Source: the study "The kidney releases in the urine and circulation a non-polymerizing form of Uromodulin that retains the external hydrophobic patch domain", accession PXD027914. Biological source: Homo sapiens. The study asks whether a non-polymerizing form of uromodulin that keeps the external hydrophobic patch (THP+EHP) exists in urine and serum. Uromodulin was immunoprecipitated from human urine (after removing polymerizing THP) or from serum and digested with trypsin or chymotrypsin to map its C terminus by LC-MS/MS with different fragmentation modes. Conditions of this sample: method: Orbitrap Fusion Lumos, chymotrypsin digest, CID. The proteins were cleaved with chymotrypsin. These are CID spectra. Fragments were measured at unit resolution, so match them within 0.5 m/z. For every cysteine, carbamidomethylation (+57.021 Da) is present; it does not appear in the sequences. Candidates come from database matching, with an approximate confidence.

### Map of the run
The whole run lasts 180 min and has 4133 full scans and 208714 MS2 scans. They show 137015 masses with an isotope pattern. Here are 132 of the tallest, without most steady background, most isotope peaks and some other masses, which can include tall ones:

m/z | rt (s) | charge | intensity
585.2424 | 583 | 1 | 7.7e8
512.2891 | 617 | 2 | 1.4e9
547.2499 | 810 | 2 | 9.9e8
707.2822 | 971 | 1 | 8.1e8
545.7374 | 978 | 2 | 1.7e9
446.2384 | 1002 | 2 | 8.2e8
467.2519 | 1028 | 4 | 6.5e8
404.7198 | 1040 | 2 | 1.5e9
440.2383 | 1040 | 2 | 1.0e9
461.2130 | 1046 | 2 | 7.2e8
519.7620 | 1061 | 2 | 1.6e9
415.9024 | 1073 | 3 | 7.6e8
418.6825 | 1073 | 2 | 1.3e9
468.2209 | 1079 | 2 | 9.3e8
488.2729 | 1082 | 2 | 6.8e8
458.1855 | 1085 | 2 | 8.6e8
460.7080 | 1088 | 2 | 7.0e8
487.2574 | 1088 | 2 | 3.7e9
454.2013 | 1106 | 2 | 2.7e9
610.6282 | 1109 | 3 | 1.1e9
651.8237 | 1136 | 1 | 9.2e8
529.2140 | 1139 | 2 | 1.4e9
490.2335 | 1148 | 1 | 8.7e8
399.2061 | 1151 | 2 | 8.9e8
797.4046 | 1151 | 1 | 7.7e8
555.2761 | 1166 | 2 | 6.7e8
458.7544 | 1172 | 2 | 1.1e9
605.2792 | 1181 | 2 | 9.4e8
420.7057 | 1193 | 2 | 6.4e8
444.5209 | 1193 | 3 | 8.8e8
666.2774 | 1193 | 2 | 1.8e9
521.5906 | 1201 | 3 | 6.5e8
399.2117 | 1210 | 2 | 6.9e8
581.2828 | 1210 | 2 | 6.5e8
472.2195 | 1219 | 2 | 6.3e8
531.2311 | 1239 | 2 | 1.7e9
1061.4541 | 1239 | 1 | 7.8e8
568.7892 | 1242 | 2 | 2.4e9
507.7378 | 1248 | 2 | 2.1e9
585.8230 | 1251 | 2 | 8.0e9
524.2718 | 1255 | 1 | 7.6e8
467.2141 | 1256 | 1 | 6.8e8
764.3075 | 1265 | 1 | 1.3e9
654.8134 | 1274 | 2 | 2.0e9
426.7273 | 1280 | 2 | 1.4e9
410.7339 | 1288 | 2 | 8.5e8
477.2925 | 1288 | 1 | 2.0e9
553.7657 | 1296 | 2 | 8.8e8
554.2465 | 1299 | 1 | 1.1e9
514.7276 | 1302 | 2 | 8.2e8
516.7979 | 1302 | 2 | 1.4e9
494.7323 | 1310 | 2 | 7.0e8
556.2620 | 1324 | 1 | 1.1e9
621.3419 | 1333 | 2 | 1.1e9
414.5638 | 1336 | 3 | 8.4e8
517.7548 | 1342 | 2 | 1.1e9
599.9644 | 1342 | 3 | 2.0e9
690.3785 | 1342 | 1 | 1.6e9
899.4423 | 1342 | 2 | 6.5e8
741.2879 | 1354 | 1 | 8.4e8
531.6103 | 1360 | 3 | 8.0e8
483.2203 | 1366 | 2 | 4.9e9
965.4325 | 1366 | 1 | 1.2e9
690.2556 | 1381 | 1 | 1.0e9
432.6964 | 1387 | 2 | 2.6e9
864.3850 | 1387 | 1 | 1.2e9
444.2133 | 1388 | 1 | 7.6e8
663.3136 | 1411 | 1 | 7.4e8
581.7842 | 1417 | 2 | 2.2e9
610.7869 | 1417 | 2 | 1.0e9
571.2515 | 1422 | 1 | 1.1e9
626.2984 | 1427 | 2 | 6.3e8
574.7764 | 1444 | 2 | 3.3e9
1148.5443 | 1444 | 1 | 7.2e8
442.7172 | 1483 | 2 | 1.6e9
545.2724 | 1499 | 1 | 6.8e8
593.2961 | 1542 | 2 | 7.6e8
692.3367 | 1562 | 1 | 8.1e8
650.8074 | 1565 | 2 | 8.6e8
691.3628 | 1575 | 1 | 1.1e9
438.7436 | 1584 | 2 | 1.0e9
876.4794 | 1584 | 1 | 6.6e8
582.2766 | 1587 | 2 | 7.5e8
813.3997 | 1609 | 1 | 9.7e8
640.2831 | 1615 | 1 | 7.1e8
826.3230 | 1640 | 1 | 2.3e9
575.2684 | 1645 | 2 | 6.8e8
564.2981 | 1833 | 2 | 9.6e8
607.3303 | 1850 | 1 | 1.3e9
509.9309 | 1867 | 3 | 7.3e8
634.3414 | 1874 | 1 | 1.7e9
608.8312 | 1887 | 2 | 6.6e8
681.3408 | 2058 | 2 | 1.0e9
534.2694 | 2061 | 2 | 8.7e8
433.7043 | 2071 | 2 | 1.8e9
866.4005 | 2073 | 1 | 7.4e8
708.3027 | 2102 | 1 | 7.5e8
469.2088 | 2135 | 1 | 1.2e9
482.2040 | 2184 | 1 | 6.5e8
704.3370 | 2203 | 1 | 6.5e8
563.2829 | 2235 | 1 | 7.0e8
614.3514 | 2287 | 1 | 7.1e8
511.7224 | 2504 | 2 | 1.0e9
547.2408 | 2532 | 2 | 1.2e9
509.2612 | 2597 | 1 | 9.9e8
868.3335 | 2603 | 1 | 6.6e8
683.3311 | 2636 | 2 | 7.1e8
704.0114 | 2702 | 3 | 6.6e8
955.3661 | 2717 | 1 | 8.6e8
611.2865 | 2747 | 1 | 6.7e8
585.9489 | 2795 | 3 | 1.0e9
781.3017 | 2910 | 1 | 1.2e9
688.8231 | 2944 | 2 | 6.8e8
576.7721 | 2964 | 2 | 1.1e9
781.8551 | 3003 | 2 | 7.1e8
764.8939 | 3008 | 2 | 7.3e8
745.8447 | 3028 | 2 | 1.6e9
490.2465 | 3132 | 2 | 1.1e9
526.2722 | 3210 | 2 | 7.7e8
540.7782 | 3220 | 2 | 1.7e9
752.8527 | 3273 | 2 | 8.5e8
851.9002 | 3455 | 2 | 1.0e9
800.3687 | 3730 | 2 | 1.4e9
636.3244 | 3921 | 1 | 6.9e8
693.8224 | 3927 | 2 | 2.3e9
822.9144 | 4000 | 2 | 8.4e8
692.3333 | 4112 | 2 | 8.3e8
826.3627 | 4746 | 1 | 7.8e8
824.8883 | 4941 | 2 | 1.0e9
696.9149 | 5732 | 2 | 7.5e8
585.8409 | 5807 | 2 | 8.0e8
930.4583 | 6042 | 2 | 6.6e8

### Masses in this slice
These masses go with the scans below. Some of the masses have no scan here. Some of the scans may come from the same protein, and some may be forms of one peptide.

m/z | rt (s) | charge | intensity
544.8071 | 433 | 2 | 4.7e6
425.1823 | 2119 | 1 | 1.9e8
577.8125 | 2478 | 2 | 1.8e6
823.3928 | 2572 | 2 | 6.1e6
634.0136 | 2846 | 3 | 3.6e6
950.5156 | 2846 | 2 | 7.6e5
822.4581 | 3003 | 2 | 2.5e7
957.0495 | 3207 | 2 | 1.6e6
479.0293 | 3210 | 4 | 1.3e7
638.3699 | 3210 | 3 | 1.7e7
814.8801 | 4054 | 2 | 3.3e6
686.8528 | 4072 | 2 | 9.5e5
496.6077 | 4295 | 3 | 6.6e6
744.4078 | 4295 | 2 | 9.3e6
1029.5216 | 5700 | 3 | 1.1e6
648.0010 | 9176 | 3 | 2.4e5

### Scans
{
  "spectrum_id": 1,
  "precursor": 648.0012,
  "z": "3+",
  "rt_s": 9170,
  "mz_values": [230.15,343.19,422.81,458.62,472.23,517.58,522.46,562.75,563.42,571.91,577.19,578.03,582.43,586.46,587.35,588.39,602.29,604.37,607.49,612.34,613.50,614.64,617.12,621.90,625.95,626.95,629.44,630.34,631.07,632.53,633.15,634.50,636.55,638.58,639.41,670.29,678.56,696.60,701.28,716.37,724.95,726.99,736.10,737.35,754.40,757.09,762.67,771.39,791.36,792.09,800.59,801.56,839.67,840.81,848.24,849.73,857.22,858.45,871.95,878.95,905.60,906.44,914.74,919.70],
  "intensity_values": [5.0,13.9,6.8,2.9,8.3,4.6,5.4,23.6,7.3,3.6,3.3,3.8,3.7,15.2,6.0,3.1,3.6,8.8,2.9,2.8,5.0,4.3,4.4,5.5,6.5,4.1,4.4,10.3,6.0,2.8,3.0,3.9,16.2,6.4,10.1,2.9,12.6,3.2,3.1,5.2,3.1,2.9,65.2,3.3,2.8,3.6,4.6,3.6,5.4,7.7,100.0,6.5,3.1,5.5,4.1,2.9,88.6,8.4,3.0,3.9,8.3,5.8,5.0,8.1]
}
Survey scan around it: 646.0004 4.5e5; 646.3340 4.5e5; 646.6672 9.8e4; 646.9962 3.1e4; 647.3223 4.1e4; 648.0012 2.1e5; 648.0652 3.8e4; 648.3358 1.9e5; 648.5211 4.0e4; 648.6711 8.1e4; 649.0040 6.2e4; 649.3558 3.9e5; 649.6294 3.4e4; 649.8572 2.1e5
Fragment annotation:
y6	716.37
y9^2	522.46
y10^2	586.46
y14^2	800.59
y15^2	857.22
b2	230.15
b3	343.19
b4	472.23
b7	771.39
y16-18^2	905.60
b7-17	754.40
a6	630.34
y12^2 or b12^2	678.56
y13^2 or b13^2	736.10
Putative peptide: NDLEDALQQAKEDLARL 0.99
Source protein: Keratin, type II cytoskeletal 1 (KRT1, P04264) (or a close relative), a common contaminant

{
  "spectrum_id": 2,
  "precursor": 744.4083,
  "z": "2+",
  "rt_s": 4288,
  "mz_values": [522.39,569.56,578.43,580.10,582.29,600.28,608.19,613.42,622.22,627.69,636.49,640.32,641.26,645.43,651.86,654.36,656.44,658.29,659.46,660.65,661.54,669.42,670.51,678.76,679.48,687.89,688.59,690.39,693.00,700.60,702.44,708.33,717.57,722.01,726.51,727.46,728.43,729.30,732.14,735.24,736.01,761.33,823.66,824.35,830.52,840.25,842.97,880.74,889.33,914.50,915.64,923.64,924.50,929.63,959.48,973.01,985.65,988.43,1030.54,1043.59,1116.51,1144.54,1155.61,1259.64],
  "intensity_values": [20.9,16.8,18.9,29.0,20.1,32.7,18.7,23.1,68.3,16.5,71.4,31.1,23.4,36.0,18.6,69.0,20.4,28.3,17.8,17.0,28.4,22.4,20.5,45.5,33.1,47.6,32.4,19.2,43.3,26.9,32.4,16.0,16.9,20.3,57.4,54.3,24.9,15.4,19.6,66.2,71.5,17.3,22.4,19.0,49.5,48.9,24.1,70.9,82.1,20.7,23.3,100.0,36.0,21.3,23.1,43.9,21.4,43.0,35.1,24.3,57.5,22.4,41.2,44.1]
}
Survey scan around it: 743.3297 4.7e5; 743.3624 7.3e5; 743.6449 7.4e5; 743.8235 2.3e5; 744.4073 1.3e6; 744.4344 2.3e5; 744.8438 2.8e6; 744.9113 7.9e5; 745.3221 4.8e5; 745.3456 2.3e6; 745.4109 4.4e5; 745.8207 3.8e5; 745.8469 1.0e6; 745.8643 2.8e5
Fragment annotation:
y6	702.44
y7	830.52
y8	929.63
y9	1043.59
y10^2	580.10
y11^2	636.49
b6	658.29
b8	914.50
b10	1155.61
prec-18^2	735.24
Putative peptide: SEIDNVKKQISNL 0.99
Source protein: Keratin, type II cytoskeletal 1 (KRT1, P04264) (or a close relative), a common contaminant

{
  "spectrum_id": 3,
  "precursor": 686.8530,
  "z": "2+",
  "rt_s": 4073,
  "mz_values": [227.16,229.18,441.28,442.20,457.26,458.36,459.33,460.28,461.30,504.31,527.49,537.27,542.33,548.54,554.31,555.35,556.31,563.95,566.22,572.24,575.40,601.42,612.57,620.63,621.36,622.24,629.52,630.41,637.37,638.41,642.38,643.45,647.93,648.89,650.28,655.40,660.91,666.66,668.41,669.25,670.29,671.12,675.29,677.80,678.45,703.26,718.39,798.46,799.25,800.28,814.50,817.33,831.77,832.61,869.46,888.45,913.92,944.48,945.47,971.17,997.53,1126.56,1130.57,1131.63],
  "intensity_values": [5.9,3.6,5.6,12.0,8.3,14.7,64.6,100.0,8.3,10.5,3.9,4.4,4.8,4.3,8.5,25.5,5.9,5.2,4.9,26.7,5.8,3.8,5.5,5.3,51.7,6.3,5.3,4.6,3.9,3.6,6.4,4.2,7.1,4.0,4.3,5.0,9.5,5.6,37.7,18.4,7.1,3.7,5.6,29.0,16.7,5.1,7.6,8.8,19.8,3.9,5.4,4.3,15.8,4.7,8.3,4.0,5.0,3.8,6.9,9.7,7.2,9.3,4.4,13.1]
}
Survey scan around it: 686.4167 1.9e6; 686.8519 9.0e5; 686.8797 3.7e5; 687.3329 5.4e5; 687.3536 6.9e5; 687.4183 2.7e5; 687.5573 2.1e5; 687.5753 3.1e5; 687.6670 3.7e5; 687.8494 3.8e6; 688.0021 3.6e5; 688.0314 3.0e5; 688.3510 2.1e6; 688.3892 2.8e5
Fragment annotation:
y4	504.31
y5	575.40
y8	944.48
y10	1130.57
b5	542.33
b7	798.46
b8	869.46
b10	1126.56
y2-18	229.18
y7-17	814.50
a6	642.38
b11^2 or y11-18^2	621.36
prec-18^2	677.80
Putative peptide: LEDALQQAKEDL 0.99
Source protein: Keratin, type II cytoskeletal 1 (KRT1, P04264) (or a close relative), a common contaminant

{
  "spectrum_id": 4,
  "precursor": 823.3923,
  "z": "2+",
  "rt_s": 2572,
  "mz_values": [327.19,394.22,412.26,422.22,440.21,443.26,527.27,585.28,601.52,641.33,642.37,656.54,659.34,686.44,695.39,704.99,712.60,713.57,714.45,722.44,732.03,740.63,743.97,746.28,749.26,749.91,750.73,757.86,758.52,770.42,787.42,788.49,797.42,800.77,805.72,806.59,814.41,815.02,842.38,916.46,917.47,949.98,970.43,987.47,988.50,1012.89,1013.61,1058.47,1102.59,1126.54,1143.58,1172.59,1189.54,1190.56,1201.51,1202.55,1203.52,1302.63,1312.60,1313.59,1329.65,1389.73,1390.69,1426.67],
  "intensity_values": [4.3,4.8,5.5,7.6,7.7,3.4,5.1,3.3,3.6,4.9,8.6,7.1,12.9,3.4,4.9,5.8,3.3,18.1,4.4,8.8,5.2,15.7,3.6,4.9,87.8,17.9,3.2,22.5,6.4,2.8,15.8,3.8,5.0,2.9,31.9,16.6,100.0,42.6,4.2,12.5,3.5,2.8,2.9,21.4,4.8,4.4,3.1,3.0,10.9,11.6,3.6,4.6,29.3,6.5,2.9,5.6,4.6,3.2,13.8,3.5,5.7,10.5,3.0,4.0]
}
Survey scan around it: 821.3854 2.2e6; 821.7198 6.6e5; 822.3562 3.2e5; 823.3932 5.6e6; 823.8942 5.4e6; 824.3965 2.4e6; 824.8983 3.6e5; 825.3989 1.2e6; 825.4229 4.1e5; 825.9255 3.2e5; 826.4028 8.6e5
Fragment annotation:
y7	787.42
y7^2	394.22
y8	916.46
y10	1102.59
y11	1189.54
y12	1302.63
y13	1389.73
y13^2	695.39
b10	1143.58
b12	1329.65
b13^2	722.44
b14^2	757.86
y7-17	770.42
b3-17	327.19
b4-17	440.21
b5-17	527.27
b8-17	842.38
b10-17	1126.54
b12-17	1312.60
b13-17	1426.67
y6-17 or b6-17	642.37
b6 or y6	659.34
y9 or b9	987.47
prec-18^2	814.41
y7+i	788.49
y8+i	917.47
y11+i	1190.56
b12-17+i	1313.59
y13+i	1390.69
Putative peptide: QQSISDAEQRGENAL 0.99
Source protein: Keratin, type II cytoskeletal 1 (KRT1, P04264) (or a close relative), a common contaminant

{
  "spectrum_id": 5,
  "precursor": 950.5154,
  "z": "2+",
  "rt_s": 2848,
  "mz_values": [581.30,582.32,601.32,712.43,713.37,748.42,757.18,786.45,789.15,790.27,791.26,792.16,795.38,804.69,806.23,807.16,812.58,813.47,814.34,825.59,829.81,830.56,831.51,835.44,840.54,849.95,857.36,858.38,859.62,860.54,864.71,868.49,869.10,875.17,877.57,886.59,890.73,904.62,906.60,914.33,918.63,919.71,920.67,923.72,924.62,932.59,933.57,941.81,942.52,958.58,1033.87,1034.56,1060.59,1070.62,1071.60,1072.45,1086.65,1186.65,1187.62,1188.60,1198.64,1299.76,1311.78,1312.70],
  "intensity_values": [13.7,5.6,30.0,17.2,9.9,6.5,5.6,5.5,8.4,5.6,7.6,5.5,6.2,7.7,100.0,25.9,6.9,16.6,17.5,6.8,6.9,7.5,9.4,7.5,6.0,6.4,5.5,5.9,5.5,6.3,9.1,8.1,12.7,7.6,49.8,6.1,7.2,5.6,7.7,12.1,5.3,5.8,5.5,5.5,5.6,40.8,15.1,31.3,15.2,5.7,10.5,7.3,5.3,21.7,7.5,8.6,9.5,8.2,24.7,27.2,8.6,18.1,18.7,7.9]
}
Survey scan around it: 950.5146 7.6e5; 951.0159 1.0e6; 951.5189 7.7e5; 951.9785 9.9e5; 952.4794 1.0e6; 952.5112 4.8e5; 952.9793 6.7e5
Fragment annotation:
y7	830.56
y8	958.58
y9	1086.65
y11	1299.76
b5	601.32
b7	814.34
b8	942.52
b9	1070.62
b10	1198.64
b11	1311.78
b15^2	877.57
a7	786.45
y7-17 or b14^2	813.47
prec-18^2	941.81
b9+i	1071.60
b11+i	1312.70
Putative peptide: RSEIDNVKKQISNLQQ 0.99
Source protein: Keratin, type II cytoskeletal 1 (KRT1, P04264) (or a close relative), a common contaminant

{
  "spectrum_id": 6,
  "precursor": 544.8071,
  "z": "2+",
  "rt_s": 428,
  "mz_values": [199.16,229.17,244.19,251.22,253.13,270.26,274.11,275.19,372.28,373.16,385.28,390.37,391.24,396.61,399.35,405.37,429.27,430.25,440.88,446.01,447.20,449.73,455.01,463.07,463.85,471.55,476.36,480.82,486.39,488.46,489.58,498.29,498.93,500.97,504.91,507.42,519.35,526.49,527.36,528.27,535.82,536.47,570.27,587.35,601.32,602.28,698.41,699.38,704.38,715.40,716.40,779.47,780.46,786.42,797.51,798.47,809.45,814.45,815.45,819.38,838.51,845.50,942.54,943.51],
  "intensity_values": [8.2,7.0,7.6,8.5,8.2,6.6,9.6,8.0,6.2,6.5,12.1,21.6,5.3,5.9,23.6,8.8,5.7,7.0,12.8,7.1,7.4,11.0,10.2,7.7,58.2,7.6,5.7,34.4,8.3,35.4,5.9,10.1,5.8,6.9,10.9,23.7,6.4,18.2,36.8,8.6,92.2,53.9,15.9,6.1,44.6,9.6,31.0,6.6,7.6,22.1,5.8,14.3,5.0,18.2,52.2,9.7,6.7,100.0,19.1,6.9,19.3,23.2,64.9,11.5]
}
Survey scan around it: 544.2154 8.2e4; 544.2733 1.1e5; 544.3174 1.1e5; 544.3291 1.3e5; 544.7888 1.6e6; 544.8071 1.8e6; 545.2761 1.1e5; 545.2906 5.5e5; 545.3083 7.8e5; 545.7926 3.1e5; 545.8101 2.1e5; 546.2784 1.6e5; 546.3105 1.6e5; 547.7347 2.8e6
Fragment annotation:
y4	488.46
y6	704.38
y7	819.38
b2	270.26
b3	385.28
b4	486.39
b5	601.32
b7	814.45
b8	942.54
y3-17	372.28
b2-17	253.13
a7	786.42
prec-18^2	535.82
y4+i	489.58
b5+i	602.28
b7+i	815.45
b8+i	943.51
Putative peptide: LRDTDVNKK 0.65; alternatively RSEIDNVKK 0.20

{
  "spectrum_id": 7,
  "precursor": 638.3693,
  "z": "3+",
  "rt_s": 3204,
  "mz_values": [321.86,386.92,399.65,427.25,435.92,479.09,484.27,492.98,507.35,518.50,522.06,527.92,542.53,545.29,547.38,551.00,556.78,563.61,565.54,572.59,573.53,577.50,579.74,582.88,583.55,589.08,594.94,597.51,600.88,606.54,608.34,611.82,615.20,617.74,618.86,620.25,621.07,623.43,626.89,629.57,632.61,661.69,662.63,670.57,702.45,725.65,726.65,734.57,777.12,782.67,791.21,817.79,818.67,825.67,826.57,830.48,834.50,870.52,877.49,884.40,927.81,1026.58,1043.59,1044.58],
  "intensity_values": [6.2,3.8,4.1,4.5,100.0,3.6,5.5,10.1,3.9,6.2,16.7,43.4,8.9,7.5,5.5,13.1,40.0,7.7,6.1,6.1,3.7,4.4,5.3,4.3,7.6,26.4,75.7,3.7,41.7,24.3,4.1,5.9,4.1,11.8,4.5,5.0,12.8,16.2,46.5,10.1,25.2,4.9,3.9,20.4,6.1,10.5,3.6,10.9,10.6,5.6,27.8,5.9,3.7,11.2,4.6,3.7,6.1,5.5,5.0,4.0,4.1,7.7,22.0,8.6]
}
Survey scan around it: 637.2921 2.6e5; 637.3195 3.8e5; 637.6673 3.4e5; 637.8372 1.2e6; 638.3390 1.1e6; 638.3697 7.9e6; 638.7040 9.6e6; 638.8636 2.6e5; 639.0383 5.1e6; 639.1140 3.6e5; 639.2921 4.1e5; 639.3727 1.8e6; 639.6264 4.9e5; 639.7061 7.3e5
Against scan 2, the neutral mass is about 425.28 Da heavier. Shared peaks include scan 2's y6, y7 and y9.
Fragment annotation:
y6	702.45
y7	830.48
y9	1043.59
b7	870.52
b7^2	435.92
b8^2	492.98
b9^2	542.53
b10^2	606.54
b11^2	670.57
b12^2	734.57
b13^2	791.21
b13^3	527.92
b14^2	834.50
b14^3	556.78
b15^3	594.94
b12-18^2	725.65
b14-18^2	825.67
prec-18^3	632.61
y9+i	1044.58
Putative peptide: RLRSEIDNVKKQISNL 0.99
Source protein: Keratin, type II cytoskeletal 1 (KRT1, P04264) (or a close relative), a common contaminant

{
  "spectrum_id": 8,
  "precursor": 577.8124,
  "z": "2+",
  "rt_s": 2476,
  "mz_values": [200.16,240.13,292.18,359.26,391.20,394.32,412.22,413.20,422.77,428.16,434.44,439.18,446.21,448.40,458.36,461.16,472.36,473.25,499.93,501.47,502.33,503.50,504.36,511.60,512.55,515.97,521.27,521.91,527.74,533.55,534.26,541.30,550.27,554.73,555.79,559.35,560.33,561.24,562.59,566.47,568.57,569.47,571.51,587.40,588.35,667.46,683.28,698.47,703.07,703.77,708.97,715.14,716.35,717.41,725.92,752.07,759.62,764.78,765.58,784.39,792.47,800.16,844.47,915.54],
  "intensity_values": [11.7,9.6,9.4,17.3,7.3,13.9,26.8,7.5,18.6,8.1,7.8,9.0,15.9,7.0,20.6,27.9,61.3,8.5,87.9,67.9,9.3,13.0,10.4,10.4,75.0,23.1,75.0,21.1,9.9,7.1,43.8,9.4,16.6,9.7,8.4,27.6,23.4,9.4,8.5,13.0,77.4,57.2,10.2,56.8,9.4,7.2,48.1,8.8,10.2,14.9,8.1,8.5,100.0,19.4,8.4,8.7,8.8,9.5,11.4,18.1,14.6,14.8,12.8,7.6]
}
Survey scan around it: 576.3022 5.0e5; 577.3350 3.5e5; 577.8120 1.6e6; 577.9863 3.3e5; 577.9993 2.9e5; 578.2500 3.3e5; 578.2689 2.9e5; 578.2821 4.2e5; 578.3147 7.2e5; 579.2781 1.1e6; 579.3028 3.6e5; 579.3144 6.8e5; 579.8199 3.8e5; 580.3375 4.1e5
Fragment annotation:
y3	359.26
y4	472.36
y5	587.40
y6	716.35
y7	844.47
y7^2	422.77
y8	915.54
y8^2	458.36
b2	240.13
b4	439.18
b6	683.28
b8^2	434.44
b9^2	512.55
b5-18	550.27
prec-18^2	568.57
y4+i	473.25
y5+i	588.35
y6+i	717.41
Putative peptide: [-17.0265]-QQAKEDLARL 0.99
Source protein: Keratin, type II cytoskeletal 1 (KRT1, P04264) (or a close relative), a common contaminant

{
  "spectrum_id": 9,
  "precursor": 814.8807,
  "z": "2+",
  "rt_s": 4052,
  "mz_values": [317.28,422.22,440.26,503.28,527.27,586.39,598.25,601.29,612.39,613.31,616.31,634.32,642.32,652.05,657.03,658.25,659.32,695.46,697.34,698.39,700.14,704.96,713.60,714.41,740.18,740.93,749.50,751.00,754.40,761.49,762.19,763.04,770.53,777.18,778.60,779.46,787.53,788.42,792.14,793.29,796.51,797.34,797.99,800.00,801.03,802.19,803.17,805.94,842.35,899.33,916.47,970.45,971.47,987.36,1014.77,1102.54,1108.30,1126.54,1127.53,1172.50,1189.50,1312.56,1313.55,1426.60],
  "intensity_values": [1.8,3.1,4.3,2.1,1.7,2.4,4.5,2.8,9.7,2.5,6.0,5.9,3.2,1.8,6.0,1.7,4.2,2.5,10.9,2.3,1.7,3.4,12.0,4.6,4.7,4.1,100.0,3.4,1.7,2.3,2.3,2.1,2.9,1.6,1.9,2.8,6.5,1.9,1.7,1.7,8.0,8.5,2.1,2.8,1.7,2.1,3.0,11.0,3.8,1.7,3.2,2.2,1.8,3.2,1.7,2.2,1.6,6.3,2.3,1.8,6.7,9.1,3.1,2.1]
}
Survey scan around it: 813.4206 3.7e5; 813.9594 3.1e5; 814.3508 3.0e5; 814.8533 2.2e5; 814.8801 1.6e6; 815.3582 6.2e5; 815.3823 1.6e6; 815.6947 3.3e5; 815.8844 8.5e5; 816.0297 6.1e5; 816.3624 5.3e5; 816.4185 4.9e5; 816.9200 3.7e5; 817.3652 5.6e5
Compared with scan 4, the neutral mass is about 17.02 Da lighter. Shared peaks include scan 4's y7, y8, y10 and y11. Moved by the same mass, divided by the ion's charge: that scan's b10 to 1126.54, b12 to 1312.56, b14^2 to 749.50.
Fragment annotation:
y3	317.28
y5	503.28
y6	659.32
y7	787.53
y8	916.47
y10	1102.54
y11	1189.50
b4	440.26
b5	527.27
b8	842.35
b10	1126.54
b12	1312.56
b13	1426.60
b14^2	749.50
b4-18	422.22
prec-18^2	805.94
y7+i	788.42
b10+i	1127.53
b12+i	1313.55
Putative peptide: [-17.0265]-QQSISDAEQRGENAL 0.99
Source protein: Keratin, type II cytoskeletal 1 (KRT1, P04264) (or a close relative), a common contaminant

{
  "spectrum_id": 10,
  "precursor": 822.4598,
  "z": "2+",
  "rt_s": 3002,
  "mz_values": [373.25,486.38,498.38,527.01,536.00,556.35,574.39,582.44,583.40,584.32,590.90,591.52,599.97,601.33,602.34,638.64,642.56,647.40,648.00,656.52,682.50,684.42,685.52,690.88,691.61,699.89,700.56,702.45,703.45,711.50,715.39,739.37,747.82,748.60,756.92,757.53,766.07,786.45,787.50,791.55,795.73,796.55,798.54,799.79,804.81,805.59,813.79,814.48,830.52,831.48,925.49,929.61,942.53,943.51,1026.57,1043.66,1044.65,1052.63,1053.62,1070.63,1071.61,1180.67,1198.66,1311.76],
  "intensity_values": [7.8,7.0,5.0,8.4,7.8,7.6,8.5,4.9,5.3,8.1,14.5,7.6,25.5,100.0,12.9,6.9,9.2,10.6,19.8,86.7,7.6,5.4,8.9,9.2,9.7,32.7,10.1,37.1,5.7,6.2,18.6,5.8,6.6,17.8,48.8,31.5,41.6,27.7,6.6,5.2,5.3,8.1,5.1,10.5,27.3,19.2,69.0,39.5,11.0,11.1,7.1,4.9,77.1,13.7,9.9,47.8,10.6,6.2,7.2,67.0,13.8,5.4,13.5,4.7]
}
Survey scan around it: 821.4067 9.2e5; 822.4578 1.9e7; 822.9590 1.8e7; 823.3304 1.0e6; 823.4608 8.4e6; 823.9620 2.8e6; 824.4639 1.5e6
Relative to scan 2, this peptide measures about 156.10 Da heavier. Shared peaks include scan 2's y6, y7, y8 and y9. Moved by the same mass: scan 2's b6 to 814.48 (b7 here), b8 to 1070.63 (b9 here), b10 to 1311.76 (b11 here).
Fragment annotation:
y5	574.39
y6	702.45
y7	830.52
y8	929.61
y9	1043.66
b3	373.25
b4	486.38
b5	601.33
b6	715.39
b7	814.48
b8	942.53
b9	1070.63
b10	1198.66
b10^2	599.97
b11	1311.76
b11^2	656.52
b12^2	699.89
b13^2	756.92
y5-18	556.35
y6-18	684.42
y9-17	1026.57
b5-18	583.40
b5-17	584.32
b8-17	925.49
b9-18	1052.63
b9-17	1053.62
b10-18	1180.67
a7	786.45
prec-18^2	813.79
b5+i	602.34
y6+i	703.45
b8+i	943.51
y9+i	1044.65
b9+i	1071.61
Putative peptide: RSEIDNVKKQISNL 0.99
Source protein: Keratin, type II cytoskeletal 1 (KRT1, P04264) (or a close relative), a common contaminant

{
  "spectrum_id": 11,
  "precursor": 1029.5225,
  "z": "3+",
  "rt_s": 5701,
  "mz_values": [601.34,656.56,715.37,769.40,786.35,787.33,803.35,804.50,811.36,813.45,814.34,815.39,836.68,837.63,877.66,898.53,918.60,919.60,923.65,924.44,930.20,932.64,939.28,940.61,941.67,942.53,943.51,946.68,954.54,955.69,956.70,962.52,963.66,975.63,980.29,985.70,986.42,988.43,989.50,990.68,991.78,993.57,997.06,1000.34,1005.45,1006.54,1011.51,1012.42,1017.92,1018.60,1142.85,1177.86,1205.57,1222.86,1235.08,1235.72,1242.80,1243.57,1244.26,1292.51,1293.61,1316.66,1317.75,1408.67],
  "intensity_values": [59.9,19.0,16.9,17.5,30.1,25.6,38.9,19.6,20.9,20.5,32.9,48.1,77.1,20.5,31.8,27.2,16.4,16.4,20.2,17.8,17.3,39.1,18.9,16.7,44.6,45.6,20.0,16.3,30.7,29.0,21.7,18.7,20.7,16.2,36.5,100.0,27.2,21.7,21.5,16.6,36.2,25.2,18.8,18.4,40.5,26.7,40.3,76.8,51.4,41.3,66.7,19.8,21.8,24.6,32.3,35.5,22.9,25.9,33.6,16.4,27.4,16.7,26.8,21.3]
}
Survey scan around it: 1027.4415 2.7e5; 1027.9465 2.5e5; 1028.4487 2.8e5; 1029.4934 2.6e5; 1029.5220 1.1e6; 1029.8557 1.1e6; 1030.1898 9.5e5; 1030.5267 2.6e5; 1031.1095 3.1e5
Relative to scan 5, the neutral mass is about 1186.53 Da heavier. The peaks in common include that scan's b5, b7, b8 and b15^2.
Fragment annotation:
y7	803.35
y9	1005.45
y11	1205.57
y22^2	1243.57
b5	601.34
b6	715.37
b7	814.34
b8	942.53
b11^2	656.56
b14^2	813.45
b15^2	877.66
b16^2	941.67
b20^2	1142.85
b22^2	1242.80
y9-17	988.43
b16-18^2	932.64
y7+i	804.50
b8+i	943.51
y9+i	1006.54
Putative peptide: RSEIDNVKKQISNLQQSISDAEQRGEN 0.99
Source protein: Keratin, type II cytoskeletal 1 (KRT1, P04264) (or a close relative), a common contaminant

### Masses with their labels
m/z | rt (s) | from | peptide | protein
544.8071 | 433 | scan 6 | LRDTDVNKK (uncertain) | -
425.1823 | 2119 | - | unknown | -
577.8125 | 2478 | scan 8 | [-17.0265]-QQAKEDLARL | KRT1 (or a close relative), a contaminant
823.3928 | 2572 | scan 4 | QQSISDAEQRGENAL | KRT1 (or a close relative), a contaminant
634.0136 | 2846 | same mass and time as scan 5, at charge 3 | RSEIDNVKKQISNLQQ | KRT1 (or a close relative), a contaminant
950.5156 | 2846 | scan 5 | RSEIDNVKKQISNLQQ | KRT1 (or a close relative), a contaminant
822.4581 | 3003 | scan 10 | RSEIDNVKKQISNL | KRT1 (or a close relative), a contaminant
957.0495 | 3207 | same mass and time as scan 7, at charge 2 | RLRSEIDNVKKQISNL | KRT1 (or a close relative), a contaminant
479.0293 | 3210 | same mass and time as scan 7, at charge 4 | RLRSEIDNVKKQISNL | KRT1 (or a close relative), a contaminant
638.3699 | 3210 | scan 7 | RLRSEIDNVKKQISNL | KRT1 (or a close relative), a contaminant
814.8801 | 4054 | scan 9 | [-17.0265]-QQSISDAEQRGENAL | KRT1 (or a close relative), a contaminant
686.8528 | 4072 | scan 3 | LEDALQQAKEDL | KRT1 (or a close relative), a contaminant
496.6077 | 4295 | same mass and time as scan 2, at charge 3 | SEIDNVKKQISNL | KRT1 (or a close relative), a contaminant
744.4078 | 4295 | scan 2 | SEIDNVKKQISNL | KRT1 (or a close relative), a contaminant
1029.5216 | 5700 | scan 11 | RSEIDNVKKQISNLQQSISDAEQRGEN | KRT1 (or a close relative), a contaminant
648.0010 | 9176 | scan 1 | NDLEDALQQAKEDLARL | KRT1 (or a close relative), a contaminant

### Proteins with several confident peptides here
- Scans 1, 2, 3, 4, 5, 7, 8, 9, 10 and 11: 9 peptides of Keratin, type II cytoskeletal 1 (KRT1, P04264), a common contaminant. These scans cover residues 407-437 and 445-461 of its 644 residues. 1 of the peptides could also come from a close relative.